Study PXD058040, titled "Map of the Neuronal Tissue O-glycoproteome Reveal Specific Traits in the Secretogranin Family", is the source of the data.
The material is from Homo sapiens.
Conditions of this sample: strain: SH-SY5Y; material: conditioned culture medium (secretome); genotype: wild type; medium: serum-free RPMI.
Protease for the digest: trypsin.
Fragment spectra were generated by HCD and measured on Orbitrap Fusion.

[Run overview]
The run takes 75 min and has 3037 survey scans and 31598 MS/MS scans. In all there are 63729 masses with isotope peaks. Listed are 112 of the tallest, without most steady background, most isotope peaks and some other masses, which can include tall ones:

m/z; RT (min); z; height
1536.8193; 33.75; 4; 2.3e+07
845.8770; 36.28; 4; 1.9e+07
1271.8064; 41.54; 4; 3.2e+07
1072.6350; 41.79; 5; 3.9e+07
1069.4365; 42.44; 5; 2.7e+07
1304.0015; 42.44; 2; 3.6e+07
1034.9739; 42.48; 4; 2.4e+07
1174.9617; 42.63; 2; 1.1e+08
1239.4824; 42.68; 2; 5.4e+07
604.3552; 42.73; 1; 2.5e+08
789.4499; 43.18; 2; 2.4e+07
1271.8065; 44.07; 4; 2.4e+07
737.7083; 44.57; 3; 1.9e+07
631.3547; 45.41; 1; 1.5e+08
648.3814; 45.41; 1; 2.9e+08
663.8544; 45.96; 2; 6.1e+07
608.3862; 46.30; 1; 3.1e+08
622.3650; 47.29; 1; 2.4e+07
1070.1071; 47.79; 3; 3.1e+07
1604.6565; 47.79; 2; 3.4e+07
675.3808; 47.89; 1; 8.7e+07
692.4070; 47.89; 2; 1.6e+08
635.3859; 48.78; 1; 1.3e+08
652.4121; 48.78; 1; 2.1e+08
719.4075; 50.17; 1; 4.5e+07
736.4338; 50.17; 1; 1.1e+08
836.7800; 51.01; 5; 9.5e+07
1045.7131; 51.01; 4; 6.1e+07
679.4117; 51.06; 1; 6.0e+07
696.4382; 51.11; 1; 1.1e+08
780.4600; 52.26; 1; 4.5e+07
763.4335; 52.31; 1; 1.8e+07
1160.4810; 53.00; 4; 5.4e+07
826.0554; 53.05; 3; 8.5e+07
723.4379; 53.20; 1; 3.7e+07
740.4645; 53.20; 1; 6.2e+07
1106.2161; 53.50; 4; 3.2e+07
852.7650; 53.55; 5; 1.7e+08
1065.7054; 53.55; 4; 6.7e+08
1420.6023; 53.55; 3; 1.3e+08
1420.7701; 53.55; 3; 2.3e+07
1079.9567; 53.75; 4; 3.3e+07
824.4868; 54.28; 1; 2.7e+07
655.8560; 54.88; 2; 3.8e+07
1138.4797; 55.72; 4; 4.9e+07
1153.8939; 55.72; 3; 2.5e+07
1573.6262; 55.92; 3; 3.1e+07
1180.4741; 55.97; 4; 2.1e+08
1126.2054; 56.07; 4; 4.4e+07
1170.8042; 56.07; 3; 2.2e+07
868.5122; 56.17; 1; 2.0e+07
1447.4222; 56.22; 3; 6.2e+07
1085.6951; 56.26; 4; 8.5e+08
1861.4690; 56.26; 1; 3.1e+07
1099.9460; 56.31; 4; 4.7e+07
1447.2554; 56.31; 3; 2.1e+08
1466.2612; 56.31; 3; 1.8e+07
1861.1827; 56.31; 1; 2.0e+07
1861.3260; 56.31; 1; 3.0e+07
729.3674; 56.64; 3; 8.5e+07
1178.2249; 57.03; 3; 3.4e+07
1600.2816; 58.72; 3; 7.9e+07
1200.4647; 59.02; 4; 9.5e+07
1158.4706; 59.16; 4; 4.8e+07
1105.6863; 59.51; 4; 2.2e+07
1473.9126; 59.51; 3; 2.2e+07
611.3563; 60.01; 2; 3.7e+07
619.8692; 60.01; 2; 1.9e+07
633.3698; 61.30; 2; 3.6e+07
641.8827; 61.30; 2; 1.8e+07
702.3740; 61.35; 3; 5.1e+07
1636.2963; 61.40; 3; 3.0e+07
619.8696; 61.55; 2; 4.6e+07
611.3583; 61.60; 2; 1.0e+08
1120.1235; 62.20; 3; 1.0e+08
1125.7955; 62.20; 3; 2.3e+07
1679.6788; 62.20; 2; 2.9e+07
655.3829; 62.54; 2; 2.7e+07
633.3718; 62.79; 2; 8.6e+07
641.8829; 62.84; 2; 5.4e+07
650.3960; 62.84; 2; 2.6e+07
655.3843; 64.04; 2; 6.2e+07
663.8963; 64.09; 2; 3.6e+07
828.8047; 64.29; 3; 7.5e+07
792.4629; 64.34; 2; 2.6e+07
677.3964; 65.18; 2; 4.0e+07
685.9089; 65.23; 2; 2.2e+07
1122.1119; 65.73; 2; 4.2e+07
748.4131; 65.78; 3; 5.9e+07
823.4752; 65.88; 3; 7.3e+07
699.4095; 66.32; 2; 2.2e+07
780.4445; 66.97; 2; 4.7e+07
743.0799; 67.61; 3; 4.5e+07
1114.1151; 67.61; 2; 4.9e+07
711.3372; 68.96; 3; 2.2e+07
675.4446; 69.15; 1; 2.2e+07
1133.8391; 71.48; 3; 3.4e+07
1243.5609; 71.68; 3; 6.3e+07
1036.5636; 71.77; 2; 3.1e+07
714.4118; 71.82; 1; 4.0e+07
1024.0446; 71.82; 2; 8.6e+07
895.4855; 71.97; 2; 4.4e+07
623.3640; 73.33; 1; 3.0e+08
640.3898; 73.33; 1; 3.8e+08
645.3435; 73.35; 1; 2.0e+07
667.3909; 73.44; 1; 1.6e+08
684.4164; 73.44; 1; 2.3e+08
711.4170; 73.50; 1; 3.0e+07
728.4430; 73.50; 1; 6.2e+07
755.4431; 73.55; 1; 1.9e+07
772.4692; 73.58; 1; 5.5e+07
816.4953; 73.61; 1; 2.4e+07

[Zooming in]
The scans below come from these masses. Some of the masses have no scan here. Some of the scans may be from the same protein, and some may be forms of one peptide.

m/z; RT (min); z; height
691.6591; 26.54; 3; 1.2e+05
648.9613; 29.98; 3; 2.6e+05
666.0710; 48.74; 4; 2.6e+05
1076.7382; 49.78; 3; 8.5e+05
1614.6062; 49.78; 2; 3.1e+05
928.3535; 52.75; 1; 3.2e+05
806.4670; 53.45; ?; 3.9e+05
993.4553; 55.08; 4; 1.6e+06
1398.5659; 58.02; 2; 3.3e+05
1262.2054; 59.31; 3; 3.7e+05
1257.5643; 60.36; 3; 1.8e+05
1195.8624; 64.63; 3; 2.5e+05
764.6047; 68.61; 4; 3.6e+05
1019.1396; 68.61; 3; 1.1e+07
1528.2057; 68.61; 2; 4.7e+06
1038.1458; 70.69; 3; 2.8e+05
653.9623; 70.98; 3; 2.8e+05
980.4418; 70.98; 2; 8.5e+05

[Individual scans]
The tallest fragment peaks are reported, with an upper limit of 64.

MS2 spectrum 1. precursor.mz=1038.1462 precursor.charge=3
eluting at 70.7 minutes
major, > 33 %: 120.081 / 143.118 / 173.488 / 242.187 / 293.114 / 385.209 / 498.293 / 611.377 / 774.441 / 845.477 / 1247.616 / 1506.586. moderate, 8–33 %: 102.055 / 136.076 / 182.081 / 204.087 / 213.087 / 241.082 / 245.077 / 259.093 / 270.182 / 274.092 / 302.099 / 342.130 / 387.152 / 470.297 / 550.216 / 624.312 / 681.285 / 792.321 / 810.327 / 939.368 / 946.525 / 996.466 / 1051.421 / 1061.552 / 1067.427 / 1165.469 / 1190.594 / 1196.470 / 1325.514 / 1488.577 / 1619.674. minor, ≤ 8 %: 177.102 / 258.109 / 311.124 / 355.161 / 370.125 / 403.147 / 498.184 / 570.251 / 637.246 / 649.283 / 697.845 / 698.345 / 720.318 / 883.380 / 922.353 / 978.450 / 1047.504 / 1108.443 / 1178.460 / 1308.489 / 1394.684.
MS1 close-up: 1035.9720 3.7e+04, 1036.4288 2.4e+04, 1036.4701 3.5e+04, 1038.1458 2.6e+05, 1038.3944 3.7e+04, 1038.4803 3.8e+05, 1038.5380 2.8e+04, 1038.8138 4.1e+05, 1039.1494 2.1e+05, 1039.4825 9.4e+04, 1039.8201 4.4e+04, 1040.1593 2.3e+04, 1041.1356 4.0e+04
Matches:
#1 [+57.0215]-IVDILYATDEGFVIPDEGGPQEEQEEY - 75%
Fragment matches: 611.377 (b5), 498.293 (b4), 1506.586 (y13), 120.081 (immonium F), 385.209 (b3), 774.441 (b6), 845.477 (b7), 242.187 (a2), 293.114 (y2-H2O), 1247.616 (b11), 143.118 (a1), 182.081 (y1), 270.182 (b2), 946.525 (b8), 259.093 (internal EE), 136.076 (immonium Y), 241.082 (internal EE-H2O), 1051.421 (y8), 302.099 (internal DEG), 1190.594 (b10), 213.087 (internal PD), 1061.552 (b9), 1619.674 (y14), 342.130 (internal PDE), 387.152 (internal QEE), 245.077 (internal DE), 102.055 (immonium E), 470.297 (a4), 1488.577 (y13-H2O), 550.216 (y4-H2O), 1165.469 (y10), 258.109 (internal QE), 403.147 (internal TDEG), 1394.684 (b12), 355.161 (internal PQE), 1108.443 (y9), 311.124 (y2)

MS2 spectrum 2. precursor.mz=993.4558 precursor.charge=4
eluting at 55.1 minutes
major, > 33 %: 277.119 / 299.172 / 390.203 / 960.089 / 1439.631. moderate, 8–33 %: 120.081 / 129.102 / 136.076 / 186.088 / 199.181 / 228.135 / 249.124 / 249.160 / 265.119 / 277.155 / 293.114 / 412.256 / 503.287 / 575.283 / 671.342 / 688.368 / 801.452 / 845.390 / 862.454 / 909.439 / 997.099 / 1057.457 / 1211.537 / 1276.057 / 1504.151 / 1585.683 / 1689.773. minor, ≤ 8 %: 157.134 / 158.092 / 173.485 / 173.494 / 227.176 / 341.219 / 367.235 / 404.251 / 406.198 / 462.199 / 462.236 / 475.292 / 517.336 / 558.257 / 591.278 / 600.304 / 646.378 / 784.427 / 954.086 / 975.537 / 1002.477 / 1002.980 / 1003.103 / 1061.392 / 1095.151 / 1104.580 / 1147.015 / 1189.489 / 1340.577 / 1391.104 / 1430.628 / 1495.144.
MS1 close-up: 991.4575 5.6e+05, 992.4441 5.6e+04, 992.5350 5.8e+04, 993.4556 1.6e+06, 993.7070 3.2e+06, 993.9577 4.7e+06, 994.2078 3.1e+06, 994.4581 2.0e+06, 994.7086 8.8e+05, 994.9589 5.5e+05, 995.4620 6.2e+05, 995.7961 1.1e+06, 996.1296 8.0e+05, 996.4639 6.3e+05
Matches:
#1 FEIINAIYEPTEEEC[+57.0215]EWKPDEEDEISEELKEK - 99%
Fragment matches: 277.119 (b2), 1439.631 (y23 2+), 960.089 (y23 3+), 390.203 (b3), 299.172 (internal INA), 688.368 (b6), 249.124 (a2), 1585.683 (y25 2+), 293.114 (internal YE), 862.454 (y7), 845.390 (y14 2+), 136.076 (immonium Y), 1504.151 (y24 2+), 265.119 (internal YE-CO), 412.256 (internal IINA), 120.081 (immonium F), 277.155 (internal IY), 186.088 (internal NA), 249.160 (internal IY-CO), 1057.457 (y25 3+), 1689.773 (y14), 671.342 (b6-NH3), 909.439 (y15 2+), 1276.057 (y20 2+), 199.181 (internal II-CO), 1211.537 (y19 2+), 503.287 (b4), 129.102 (y1-H2O), 228.135 (internal IN), 801.452 (b7), 600.304 (b5-NH3), 406.198 (internal IYE), 1340.577 (y21 2+), 1147.015 (y18 2+), 1104.580 (y9), 1002.980 (y16 2+ M+1), 1391.104 (y22 2+), 341.219 (internal IIN), 1495.144 (y24-H2O 2+), 158.092 (internal NA-CO), 1003.103 (y24 3+), 1430.628 (y23-H2O 2+), 462.236 (internal NAIY), 517.336 (y4), 404.251 (y3), 646.378 (y5), 227.176 (internal II), 975.537 (y8), 784.427 (b7-NH3), 1095.151 (y26 3+), 1002.477 (y16 2+), 475.292 (a4)

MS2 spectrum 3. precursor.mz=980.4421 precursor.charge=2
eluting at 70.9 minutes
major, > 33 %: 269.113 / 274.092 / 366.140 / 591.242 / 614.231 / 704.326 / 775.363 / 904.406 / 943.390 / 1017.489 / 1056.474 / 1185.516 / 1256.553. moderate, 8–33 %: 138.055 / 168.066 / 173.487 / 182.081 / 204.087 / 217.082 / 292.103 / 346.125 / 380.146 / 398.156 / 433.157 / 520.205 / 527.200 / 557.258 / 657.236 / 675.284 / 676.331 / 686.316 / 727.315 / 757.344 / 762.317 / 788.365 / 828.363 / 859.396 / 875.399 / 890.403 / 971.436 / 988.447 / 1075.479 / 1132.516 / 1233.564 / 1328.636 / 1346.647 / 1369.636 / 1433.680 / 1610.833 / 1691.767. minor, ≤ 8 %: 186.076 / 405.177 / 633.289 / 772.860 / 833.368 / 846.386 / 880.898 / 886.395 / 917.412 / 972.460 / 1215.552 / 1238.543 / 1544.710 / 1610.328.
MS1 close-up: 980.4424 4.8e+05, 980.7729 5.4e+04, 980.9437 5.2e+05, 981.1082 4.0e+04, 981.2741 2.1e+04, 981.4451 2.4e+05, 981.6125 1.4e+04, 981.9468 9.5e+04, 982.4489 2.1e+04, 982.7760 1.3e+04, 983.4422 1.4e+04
Matches:
#1 AAFDDAIAELDTLSEESY - 99%
Fragment matches: 704.326 (b7), 904.406 (b9), 1056.474 (y9), 1256.553 (y11), 614.231 (y5), 269.113 (y2), 1017.489 (b10), 775.363 (b8), 943.390 (y8), 591.242 (b6), 1185.516 (y10), 1346.647 (b13), 1328.636 (b13-H2O), 828.363 (y7), 398.156 (y3), 346.125 (internal SEE), 1132.516 (b11), 433.157 (internal SEES), 182.081 (y1), 1233.564 (b12), 727.315 (y6), 971.436 (precursor-H2O 2+), 1691.767 (b16), 527.200 (y4), 686.316 (b7-H2O), 380.146 (y3-H2O), 676.331 (a7), 217.082 (internal DT), 520.205 (b5), 1433.680 (b14), 1369.636 (y12), 1238.543 (y11-H2O), 1544.710 (b15-H2O), 1215.552 (b12-H2O), 886.395 (b9-H2O), 405.177 (b4)

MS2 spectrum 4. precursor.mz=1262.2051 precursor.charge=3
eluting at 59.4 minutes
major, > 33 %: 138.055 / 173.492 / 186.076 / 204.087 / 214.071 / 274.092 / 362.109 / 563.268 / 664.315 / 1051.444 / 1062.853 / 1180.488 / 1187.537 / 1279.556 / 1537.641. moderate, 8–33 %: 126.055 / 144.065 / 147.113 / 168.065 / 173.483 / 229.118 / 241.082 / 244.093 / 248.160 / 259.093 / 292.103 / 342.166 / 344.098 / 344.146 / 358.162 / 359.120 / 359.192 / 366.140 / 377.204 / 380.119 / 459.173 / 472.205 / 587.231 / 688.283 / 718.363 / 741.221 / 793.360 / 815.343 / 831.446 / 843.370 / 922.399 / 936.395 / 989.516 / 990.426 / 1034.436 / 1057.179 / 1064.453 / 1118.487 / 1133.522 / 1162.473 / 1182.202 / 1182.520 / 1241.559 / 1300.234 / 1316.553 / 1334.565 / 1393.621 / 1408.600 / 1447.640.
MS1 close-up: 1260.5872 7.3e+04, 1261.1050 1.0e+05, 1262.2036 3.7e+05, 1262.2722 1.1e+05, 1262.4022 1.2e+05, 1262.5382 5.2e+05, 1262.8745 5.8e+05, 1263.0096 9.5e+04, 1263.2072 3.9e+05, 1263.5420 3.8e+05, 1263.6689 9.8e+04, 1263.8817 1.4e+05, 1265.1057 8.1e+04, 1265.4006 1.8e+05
Matches:
#1 M[+15.9949]ADIDNK[+57.0215]EQSELDQDLDDVEEVEEEETGEETK - 40%
#2 [+57.0215]-M[+15.9949]ADIDNKEQSELDQDLDDVEEVEEEETGEETK - 10%
#3 M[+15.9949]ADID[+57.0215]NKEQSELDQDLDDVEEVEEEETGEETK - 5%
#4 M[+15.9949]AD[+57.0215]IDNKEQSELDQDLDDVEEVEEEETGEETK - 5%
The fragments leave the site open.
Fragment matches (best match): 1180.488 (y10), 1537.641 (y13), 664.315 (y6), 1051.444 (y9), 1279.556 (y11), 563.268 (y5), 922.399 (y8), 1408.600 (y12), 793.360 (y7), 377.204 (y3), 1118.487 (b9), 1447.640 (b12), 472.205 (internal LDQD), 359.120 (internal DQD), 1316.553 (b11-H2O), 248.160 (y2), 358.162 (internal ELD), 344.146 (internal DID), 147.113 (y1), 1334.565 (b11), 459.173 (internal DLDD), 1162.473 (y10-H2O), 843.370 (b7-H2O), 359.192 (y3-H2O), 990.426 (b8)

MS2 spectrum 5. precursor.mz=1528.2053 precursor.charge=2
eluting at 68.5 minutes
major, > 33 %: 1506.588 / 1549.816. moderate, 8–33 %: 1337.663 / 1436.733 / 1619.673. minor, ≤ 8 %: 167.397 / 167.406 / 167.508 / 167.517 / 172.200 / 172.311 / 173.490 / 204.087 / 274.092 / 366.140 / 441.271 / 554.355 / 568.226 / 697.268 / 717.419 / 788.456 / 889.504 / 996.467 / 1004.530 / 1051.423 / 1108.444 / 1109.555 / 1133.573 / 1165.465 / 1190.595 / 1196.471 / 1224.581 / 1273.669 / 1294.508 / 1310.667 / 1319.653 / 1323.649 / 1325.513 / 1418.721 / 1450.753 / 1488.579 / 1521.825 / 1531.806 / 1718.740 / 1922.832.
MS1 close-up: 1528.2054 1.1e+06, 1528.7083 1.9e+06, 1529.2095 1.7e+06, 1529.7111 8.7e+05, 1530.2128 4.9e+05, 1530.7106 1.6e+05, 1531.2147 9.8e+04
Matches:
#1 IVDILYATDEGFVIPDEGGPQEEQEEY - 99%
Fragment matches: 1506.588 (y13), 1549.816 (b14), 1436.733 (b13), 1619.673 (y14), 1337.663 (b12), 1531.806 (b14-H2O), 1133.573 (b10), 1165.465 (y10), 788.456 (b7), 717.419 (b6), 1190.595 (b11), 1418.721 (b13-H2O), 1718.740 (y15), 1488.579 (y13-H2O), 1051.423 (y8), 554.355 (b5), 889.504 (b8), 1004.530 (b9), 441.271 (b4), 1108.444 (y9), 568.226 (y4), 1319.653 (b12-H2O), 697.268 (y5), 1521.825 (a14), 1294.508 (y11), 1922.832 (y17)

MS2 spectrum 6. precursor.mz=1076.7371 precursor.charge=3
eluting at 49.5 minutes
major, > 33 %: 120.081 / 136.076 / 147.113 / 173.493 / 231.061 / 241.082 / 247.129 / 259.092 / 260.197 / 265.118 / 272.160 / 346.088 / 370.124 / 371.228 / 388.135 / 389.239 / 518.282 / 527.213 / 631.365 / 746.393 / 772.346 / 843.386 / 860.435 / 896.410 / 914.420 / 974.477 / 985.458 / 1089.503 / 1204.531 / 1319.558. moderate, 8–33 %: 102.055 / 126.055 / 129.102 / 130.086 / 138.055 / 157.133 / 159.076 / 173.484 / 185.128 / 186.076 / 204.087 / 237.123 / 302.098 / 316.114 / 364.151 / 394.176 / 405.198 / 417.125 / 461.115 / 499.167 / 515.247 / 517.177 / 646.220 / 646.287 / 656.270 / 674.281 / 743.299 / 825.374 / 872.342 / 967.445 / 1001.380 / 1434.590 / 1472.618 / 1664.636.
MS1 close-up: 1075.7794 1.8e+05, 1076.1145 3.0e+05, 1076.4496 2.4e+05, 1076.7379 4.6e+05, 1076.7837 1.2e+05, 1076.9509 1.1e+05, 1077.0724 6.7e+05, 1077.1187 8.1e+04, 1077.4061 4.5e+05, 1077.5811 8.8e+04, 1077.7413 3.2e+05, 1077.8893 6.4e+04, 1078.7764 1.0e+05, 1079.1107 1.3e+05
Matches:
#1 YTFDFSEEEDDDADDDDDDNNDLEELK - 99%
Fragment matches: 259.092 (internal EE), 518.282 (y4), 147.113 (y1), 241.082 (internal EE-H2O), 260.197 (y2), 389.239 (y3), 388.135 (internal EEE), 860.435 (y7), 631.365 (y5), 1089.503 (y9), 527.213 (b4), 746.393 (y6), 1204.531 (y10), 974.477 (y8), 231.061 (internal DD), 370.124 (internal EEE-H2O), 1319.558 (y11), 346.088 (internal DDD), 265.118 (b2), 371.228 (y3-H2O), 120.081 (immonium F), 136.076 (immonium Y), 102.055 (immonium E), 674.281 (b5), 364.151 (internal TFD), 237.123 (a2), 1664.636 (y14), 1434.590 (y12), 302.098 (internal DDA), 130.086 (y1-NH3), 129.102 (y1-H2O), 646.287 (a5), 743.299 (b6-H2O), 656.270 (b5-H2O), 1001.380 (b8-H2O), 461.115 (internal DDDD), 872.342 (b7-H2O), 394.176 (b3-H2O), 417.125 (internal DDDA)

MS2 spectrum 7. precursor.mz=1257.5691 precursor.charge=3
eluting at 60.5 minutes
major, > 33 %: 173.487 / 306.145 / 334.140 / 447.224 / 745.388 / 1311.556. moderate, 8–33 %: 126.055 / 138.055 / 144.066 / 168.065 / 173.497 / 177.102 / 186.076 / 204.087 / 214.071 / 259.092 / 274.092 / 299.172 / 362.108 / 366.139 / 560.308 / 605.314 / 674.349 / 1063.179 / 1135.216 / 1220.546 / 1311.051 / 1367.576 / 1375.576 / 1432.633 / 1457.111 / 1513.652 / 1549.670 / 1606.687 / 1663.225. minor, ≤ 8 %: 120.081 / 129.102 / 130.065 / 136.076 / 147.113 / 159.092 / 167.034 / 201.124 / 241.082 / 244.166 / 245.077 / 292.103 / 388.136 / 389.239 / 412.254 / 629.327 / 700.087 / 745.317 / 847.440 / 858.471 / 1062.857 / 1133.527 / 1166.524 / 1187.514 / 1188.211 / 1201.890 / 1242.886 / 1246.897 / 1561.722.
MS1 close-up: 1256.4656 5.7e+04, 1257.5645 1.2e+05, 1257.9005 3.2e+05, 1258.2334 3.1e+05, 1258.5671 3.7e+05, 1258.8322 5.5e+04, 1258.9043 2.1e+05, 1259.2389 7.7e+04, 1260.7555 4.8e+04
Matches:
#1 [+57.0215]-FEIINAIYEPTEEEC[+57.0215]EWKPDEEDEISEELK - 40%
Fragment matches: 334.140 (b2), 745.388 (b6), 447.224 (b3), 1311.556 (y21 2+ M+1), 306.145 (a2), 177.102 (a1), 1432.633 (y12), 1457.111 (y23 2+), 1311.051 (y21 2+), 560.308 (b4), 1375.576 (y22 2+), 1513.652 (y24 2+), 674.349 (b5), 605.314 (y5), 1220.546 (y10), 259.092 (internal EE), 299.172 (internal INA), 858.471 (b7), 120.081 (immonium F), 412.254 (internal IINA), 147.113 (y1), 201.124 (internal IS), 847.440 (y7), 136.076 (immonium Y), 389.239 (y3), 388.136 (internal EEE), 241.082 (internal EE-H2O), 129.102 (y1-H2O), 159.092 (immonium W), 245.077 (internal DE)

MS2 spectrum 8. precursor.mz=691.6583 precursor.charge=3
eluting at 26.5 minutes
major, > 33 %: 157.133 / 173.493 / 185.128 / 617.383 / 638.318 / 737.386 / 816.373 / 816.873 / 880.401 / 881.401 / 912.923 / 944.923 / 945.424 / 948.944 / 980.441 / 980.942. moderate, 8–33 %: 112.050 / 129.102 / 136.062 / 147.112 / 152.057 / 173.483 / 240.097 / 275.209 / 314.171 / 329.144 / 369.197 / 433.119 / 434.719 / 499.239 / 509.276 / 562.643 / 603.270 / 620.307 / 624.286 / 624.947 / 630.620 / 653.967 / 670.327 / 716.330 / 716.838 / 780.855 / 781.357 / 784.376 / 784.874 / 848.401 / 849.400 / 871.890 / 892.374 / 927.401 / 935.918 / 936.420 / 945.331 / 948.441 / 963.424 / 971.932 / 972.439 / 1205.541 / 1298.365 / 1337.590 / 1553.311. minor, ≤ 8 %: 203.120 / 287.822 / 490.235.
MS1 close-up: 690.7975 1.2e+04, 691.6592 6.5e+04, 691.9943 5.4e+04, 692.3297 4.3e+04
Matches:
#1 LAEQAERYDEMVESM[+15.9949]KK - 99%
Fragment matches: 980.942 (y16 2+ M+1), 945.424 (y15 2+ M+1), 157.133 (a2), 185.128 (b2), 944.923 (y15 2+), 980.441 (y16 2+), 816.873 (y13 2+ M+1), 948.944 (y16-CH4SO 2+ M+1), 816.373 (y13 2+), 638.318 (y5), 880.401 (y14 2+), 912.923 (y15-CH4SO 2+), 737.386 (y6), 948.441 (y16-CH4SO 2+), 1205.541 (b10), 781.357 (y12 2+ M+1), 314.171 (b3), 784.874 (y13-CH4SO 2+ M+1), 871.890 (y14-NH3 2+), 509.276 (y4), 780.855 (y12 2+), 936.420 (y15-H2O 2+ M+1), 972.439 (y16-NH3 2+ M+1), 670.327 (precursor-CH4SO 3+), 784.376 (y13-CH4SO 2+), 603.270 (b10 2+), 369.197 (y6 2+), 653.967 (y16 3+), 848.401 (y14-CH4SO 2+), 129.102 (y1-H2O), 971.932 (y16-NH3 2+), 147.112 (y1), 935.918 (y15-H2O 2+), 434.719 (y7 2+), 275.209 (y2), 716.838 (y11 2+ M+1), 716.330 (y11 2+), 329.144 (internal AEQ), 499.239 (y8 2+), 620.307 (y5-H2O), 490.235 (y8-H2O 2+)

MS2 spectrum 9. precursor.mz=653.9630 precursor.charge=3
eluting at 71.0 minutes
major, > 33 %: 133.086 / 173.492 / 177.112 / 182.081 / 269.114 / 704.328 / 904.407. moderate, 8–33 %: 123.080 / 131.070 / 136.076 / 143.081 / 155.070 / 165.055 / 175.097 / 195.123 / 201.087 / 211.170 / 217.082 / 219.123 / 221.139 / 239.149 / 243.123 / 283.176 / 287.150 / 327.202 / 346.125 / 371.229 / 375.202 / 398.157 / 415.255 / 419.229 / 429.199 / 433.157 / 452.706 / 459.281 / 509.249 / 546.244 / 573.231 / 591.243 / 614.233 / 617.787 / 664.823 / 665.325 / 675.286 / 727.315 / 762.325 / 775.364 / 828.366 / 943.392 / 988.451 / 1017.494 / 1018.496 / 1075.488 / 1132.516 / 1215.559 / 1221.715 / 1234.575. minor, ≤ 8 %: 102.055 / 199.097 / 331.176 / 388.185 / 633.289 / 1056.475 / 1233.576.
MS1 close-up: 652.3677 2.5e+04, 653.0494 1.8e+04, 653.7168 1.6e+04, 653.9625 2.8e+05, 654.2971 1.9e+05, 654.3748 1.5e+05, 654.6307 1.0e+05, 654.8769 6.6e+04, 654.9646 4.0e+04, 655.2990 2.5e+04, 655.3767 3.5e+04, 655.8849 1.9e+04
The same neutral mass as scan 3, in a different charge state and at about the same time. Recurring here: scan 3's y1, y2, y3, y5, y6, y7, y8 and y9.
Matches:
#1 AAFDDAIAELDTLSEESY - 99%
Fragment matches: 182.081 (y1), 269.114 (y2), 704.328 (b7), 904.407 (b9), 136.076 (immonium Y), 775.364 (b8), 591.243 (b6), 346.125 (internal SEE), 614.233 (y5), 217.082 (internal DT), 398.157 (y3), 1215.559 (b12-H2O), 1132.516 (b11), 433.157 (internal SEES), 143.081 (b2), 943.392 (y8), 727.315 (y6), 1234.575 (b12 M+1), 1018.496 (b10 M+1), 828.366 (y7), 201.087 (internal AE), 429.199 (internal AELD), 573.231 (b6-H2O), 1017.494 (b10), 102.055 (immonium E), 1056.475 (y9), 1233.576 (b12)

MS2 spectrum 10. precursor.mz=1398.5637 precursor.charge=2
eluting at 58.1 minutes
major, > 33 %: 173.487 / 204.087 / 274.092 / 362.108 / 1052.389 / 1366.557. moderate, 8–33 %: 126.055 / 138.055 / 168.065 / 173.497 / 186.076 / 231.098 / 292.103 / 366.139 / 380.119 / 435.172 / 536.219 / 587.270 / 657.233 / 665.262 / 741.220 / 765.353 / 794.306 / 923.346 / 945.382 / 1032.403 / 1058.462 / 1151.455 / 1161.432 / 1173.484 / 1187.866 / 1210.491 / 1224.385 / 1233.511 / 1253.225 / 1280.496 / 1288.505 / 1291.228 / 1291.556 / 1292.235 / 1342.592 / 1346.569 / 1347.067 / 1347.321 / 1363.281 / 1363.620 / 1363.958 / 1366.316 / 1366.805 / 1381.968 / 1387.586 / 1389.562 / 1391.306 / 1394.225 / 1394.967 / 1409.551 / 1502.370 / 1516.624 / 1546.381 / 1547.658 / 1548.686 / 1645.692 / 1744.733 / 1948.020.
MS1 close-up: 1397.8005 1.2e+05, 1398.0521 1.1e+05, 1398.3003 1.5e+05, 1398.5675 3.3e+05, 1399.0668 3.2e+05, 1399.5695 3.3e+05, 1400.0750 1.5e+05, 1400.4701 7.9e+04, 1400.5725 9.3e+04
Matches:
#1 EQSELDQDLDDVEEVEEEETGEET - 99%
Fragment matches: 1052.389 (y9), 536.219 (y5), 1744.733 (b15), 923.346 (y8), 1387.586 (b12), 1151.455 (y10), 794.306 (y7), 1058.462 (b9), 1516.624 (b13), 1409.551 (y12), 1389.562 (precursor-H2O 2+), 1288.505 (b11), 665.262 (y6), 1280.496 (y11), 231.098 (y2-H2O), 1173.484 (b10), 945.382 (b8), 435.172 (y4), 587.270 (b5), 1645.692 (b14)

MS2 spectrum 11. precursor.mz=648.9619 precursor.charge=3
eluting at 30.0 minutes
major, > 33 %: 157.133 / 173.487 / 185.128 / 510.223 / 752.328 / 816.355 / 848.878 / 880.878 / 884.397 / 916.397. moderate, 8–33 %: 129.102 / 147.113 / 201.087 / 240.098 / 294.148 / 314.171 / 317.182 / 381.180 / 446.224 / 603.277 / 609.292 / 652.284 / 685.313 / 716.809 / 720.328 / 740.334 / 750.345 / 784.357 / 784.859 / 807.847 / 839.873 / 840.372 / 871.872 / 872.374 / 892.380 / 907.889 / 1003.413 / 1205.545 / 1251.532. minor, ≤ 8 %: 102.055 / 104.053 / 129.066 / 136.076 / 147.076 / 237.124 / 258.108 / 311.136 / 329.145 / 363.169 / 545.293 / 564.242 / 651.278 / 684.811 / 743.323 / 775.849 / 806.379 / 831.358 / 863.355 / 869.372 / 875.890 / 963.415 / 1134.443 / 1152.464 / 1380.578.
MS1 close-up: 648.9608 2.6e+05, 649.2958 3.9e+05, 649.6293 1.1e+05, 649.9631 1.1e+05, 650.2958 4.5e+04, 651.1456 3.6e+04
Compared with scan 8, the neutral mass is about 128.09 Da lighter. Recurring here: that scan's b2, b3, b10, b10 2+ and y1. Shifted by that mass, divided by the ion's charge: scan 8's y4 to 381.180 (y3 here), y5 to 510.223 (y4 here), y6 to 609.292 (y5 here), y11 2+ to 652.284 (y10 2+ here), y12 2+ to 716.809 (y11 2+ here).
Matches:
#1 LAEQAERYDEMVESM[+15.9949]K - 99%
Fragment matches: 880.878 (y14 2+), 157.133 (a2), 185.128 (b2), 916.397 (y15 2+), 848.878 (y14-CH4SO 2+), 752.328 (y12 2+), 884.397 (y15-CH4SO 2+), 816.355 (y13 2+), 510.223 (y4), 381.180 (y3), 609.292 (y5), 784.859 (y13-CH4SO 2+ M+1), 720.328 (y12-CH4SO 2+), 872.374 (y14-H2O 2+ M+1), 716.809 (y11 2+), 129.102 (y1-H2O), 871.872 (y14-H2O 2+), 784.357 (y13-CH4SO 2+), 807.847 (y13-NH3 2+), 740.334 (y6), 907.889 (y15-NH3 2+), 314.171 (b3), 240.098 (internal EQ-H2O), 317.182 (y3-CH4SO), 201.087 (internal AE), 294.148 (y2), 147.113 (y1), 652.284 (y10 2+), 603.277 (b10 2+), 1205.545 (b10), 446.224 (y4-CH4SO), 869.372 (y7), 545.293 (y5-CH4SO), 104.053 (immonium M), 102.055 (immonium E), 258.108 (internal EQ), 136.076 (immonium Y), 329.145 (internal AEQ), 743.323 (y12-H2O 2+), 311.136 (internal AEQ-H2O), 564.242 (internal ERYD), 684.811 (y11-CH4SO 2+), 363.169 (y3-H2O)

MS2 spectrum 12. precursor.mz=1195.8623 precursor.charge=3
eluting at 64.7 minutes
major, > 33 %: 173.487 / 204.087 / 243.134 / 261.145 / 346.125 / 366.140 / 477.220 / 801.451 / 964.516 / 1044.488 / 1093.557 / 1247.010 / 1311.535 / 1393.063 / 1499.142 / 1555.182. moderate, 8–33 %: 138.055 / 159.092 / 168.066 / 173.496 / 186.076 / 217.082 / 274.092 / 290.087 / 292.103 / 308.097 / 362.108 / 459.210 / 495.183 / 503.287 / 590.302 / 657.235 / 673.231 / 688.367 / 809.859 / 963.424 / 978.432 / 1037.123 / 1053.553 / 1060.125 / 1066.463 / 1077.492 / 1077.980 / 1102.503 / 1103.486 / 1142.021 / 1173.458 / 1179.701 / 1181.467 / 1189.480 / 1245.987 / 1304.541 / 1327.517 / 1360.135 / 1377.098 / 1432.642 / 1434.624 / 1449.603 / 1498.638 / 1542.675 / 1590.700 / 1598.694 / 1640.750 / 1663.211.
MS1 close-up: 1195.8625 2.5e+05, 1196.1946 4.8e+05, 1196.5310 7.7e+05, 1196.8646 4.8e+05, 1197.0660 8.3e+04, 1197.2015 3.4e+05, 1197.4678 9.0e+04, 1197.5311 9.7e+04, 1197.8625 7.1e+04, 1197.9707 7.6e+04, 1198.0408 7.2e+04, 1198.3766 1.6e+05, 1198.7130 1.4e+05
Against scan 2, this peptide measures about 385.23 Da lighter. The peaks in common include that scan's b4, b6 and b7. Moved by the same mass, divided by the ion's charge: scan 2's y5 to 261.145 (y2 here), y7 to 477.220 (y4 here), y8 to 590.302 (y5 here), y14 to 1304.541 (y11 here), y16 2+ to 809.859 (y13 2+ here).
Matches:
#1 FEIINAIYEPTEEEC[+57.0215]EWKPDEEDEISEEL - 90%
Fragment matches: 1093.557 (b9), 477.220 (y4), 1247.010 (y20 2+), 1555.182 (b25 2+), 801.451 (b7), 346.125 (internal SEE), 964.516 (b8), 1393.063 (y22 2+), 243.134 (y2-H2O), 1311.535 (y21 2+), 1499.142 (b24 2+ M+1), 261.145 (y2), 1304.541 (y11), 688.367 (b6), 590.302 (y5), 1189.480 (y10-H2O), 459.210 (y4-H2O), 1498.638 (b24 2+), 1598.694 (b26 2+), 1663.211 (b27 2+), 217.082 (internal SE), 1432.642 (y12), 503.287 (b4), 1449.603 (y23 2+), 963.424 (y8), 809.859 (y13 2+), 159.092 (immonium W)

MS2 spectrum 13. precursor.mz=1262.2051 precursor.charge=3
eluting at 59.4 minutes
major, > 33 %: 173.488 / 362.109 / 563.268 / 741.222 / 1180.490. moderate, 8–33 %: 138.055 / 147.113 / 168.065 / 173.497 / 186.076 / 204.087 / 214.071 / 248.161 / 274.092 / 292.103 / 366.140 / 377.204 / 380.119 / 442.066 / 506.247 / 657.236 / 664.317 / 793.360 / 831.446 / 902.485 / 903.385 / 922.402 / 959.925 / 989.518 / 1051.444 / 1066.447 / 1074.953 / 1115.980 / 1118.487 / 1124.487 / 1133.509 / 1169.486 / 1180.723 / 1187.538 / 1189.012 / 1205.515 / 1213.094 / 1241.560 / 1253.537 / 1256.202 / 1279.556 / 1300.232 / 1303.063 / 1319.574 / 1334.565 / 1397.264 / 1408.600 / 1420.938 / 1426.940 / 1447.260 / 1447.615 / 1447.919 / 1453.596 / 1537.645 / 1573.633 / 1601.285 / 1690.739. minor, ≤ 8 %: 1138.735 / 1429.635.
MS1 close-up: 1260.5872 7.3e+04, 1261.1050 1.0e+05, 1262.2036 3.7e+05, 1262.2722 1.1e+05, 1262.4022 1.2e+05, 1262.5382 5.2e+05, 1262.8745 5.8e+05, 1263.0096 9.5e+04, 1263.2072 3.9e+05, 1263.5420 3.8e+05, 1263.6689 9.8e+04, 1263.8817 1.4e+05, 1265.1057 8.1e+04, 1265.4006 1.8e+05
Matches:
#1 M[+15.9949]ADIDNK[+57.0215]EQSELDQDLDDVEEVEEEETGEETK - 40%
#2 M[+15.9949]ADIDNKE[+57.0215]QSELDQDLDDVEEVEEEETGEETK - 5%
#3 M[+15.9949]AD[+57.0215]IDNKEQSELDQDLDDVEEVEEEETGEETK - 5%
#4 M[+15.9949]ADID[+57.0215]NKEQSELDQDLDDVEEVEEEETGEETK - 5%
The fragments leave the site open.
Fragment matches (best match): 1180.490 (y10), 563.268 (y5), 664.317 (y6), 1051.444 (y9), 1537.645 (y13), 1303.063 (b22 2+), 793.360 (y7), 377.204 (y3), 922.402 (y8), 1124.487 (b19 2+), 1256.202 (precursor-H2O 3+), 1334.565 (b11), 1453.596 (y25-H2O 2+), 1074.953 (b18 2+), 1253.537 (b21 2+), 1279.556 (y11), 1408.600 (y12), 147.113 (y1), 248.161 (y2), 903.385 (b15 2+), 1118.487 (b9), 1066.447 (b18-NH3 2+), 1169.486 (y20 2+), 1115.980 (b19-NH3 2+), 506.247 (y4), 1205.515 (b10), 1189.012 (b20 2+), 1690.739 (b14), 959.925 (b16 2+), 1429.635 (b12-H2O)

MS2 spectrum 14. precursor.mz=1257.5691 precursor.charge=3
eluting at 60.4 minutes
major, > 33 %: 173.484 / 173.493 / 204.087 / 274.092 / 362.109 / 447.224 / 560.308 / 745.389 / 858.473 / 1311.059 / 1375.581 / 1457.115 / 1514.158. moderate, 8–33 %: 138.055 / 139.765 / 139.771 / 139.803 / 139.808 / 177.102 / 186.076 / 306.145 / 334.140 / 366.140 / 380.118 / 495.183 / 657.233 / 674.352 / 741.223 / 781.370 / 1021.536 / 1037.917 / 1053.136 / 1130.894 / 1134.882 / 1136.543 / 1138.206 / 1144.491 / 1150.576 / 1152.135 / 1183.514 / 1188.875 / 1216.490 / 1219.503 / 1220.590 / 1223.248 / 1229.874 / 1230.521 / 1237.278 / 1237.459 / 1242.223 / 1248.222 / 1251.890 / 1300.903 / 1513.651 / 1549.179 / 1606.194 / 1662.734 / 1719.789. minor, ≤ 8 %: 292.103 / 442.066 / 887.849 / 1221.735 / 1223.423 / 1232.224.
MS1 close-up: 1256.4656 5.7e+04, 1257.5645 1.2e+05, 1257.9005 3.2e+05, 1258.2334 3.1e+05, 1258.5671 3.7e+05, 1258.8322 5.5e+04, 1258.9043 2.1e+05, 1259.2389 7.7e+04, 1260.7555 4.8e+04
Matches:
#1 [+57.0215]-FEIINAIYEPTEEEC[+57.0215]EWKPDEEDEISEELK - 40%
Fragment matches: 1457.115 (y23 2+), 858.473 (b7), 745.389 (b6), 447.224 (b3), 1514.158 (y24 2+ M+1), 1311.059 (y21 2+), 560.308 (b4), 1375.581 (y22 2+), 334.140 (b2), 1021.536 (b8), 1606.194 (y26 2+), 1150.576 (b9), 1662.734 (y27 2+), 674.352 (b5), 1513.651 (y24 2+), 1549.179 (y25 2+), 1251.890 (precursor-NH3 3+), 306.145 (a2), 177.102 (a1)

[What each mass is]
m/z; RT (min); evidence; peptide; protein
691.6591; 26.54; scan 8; LAEQAERYDEMVESM[+15.9949]KK; YWHAE
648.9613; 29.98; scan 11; LAEQAERYDEMVESM[+15.9949]K; YWHAE
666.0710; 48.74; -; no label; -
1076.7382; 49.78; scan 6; YTFDFSEEEDDDADDDDDDNNDLEELK; TOP2B
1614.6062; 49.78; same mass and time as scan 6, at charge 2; YTFDFSEEEDDDADDDDDDNNDLEELK; TOP2B
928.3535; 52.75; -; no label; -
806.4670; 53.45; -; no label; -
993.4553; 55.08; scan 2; FEIINAIYEPTEEEC[+57.0215]EWKPDEEDEISEELKEK; NAP1L1
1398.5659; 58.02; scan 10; EQSELDQDLDDVEEVEEEETGEET; NAP1L1
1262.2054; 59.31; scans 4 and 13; M[+15.9949]ADIDNK[+57.0215]EQSELDQDLDDVEEVEEEETGEETK (only a guess); NAP1L1, if the peptide is right
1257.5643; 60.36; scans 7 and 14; [+57.0215]-FEIINAIYEPTEEEC[+57.0215]EWKPDEEDEISEELK (only a guess); NAP1L1, if the peptide is right
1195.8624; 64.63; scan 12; FEIINAIYEPTEEEC[+57.0215]EWKPDEEDEISEEL; NAP1L1
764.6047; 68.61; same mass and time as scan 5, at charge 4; IVDILYATDEGFVIPDEGGPQEEQEEY; MAPRE1
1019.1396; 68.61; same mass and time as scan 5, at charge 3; IVDILYATDEGFVIPDEGGPQEEQEEY; MAPRE1
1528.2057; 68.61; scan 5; IVDILYATDEGFVIPDEGGPQEEQEEY; MAPRE1
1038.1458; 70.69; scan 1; [+57.0215]-IVDILYATDEGFVIPDEGGPQEEQEEY (uncertain); MAPRE1, if the peptide is right
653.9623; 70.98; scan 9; AAFDDAIAELDTLSEESY; YWHAE
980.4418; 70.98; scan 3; AAFDDAIAELDTLSEESY; YWHAE

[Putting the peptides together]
- Scans 2, 10 and 12: 3 peptides of Nucleosome assembly protein 1-like 1 (NAP1L1, P55209). These scans cover residues 8-31 and 118-149 of its 391 residues. Scans 4, 7, 13 and 14 may belong here too.
- Scans 3, 8, 9 and 11: 3 peptides of 14-3-3 protein epsilon (YWHAE, P62258). These scans cover residues 13-29 and 197-214 of its 255 residues.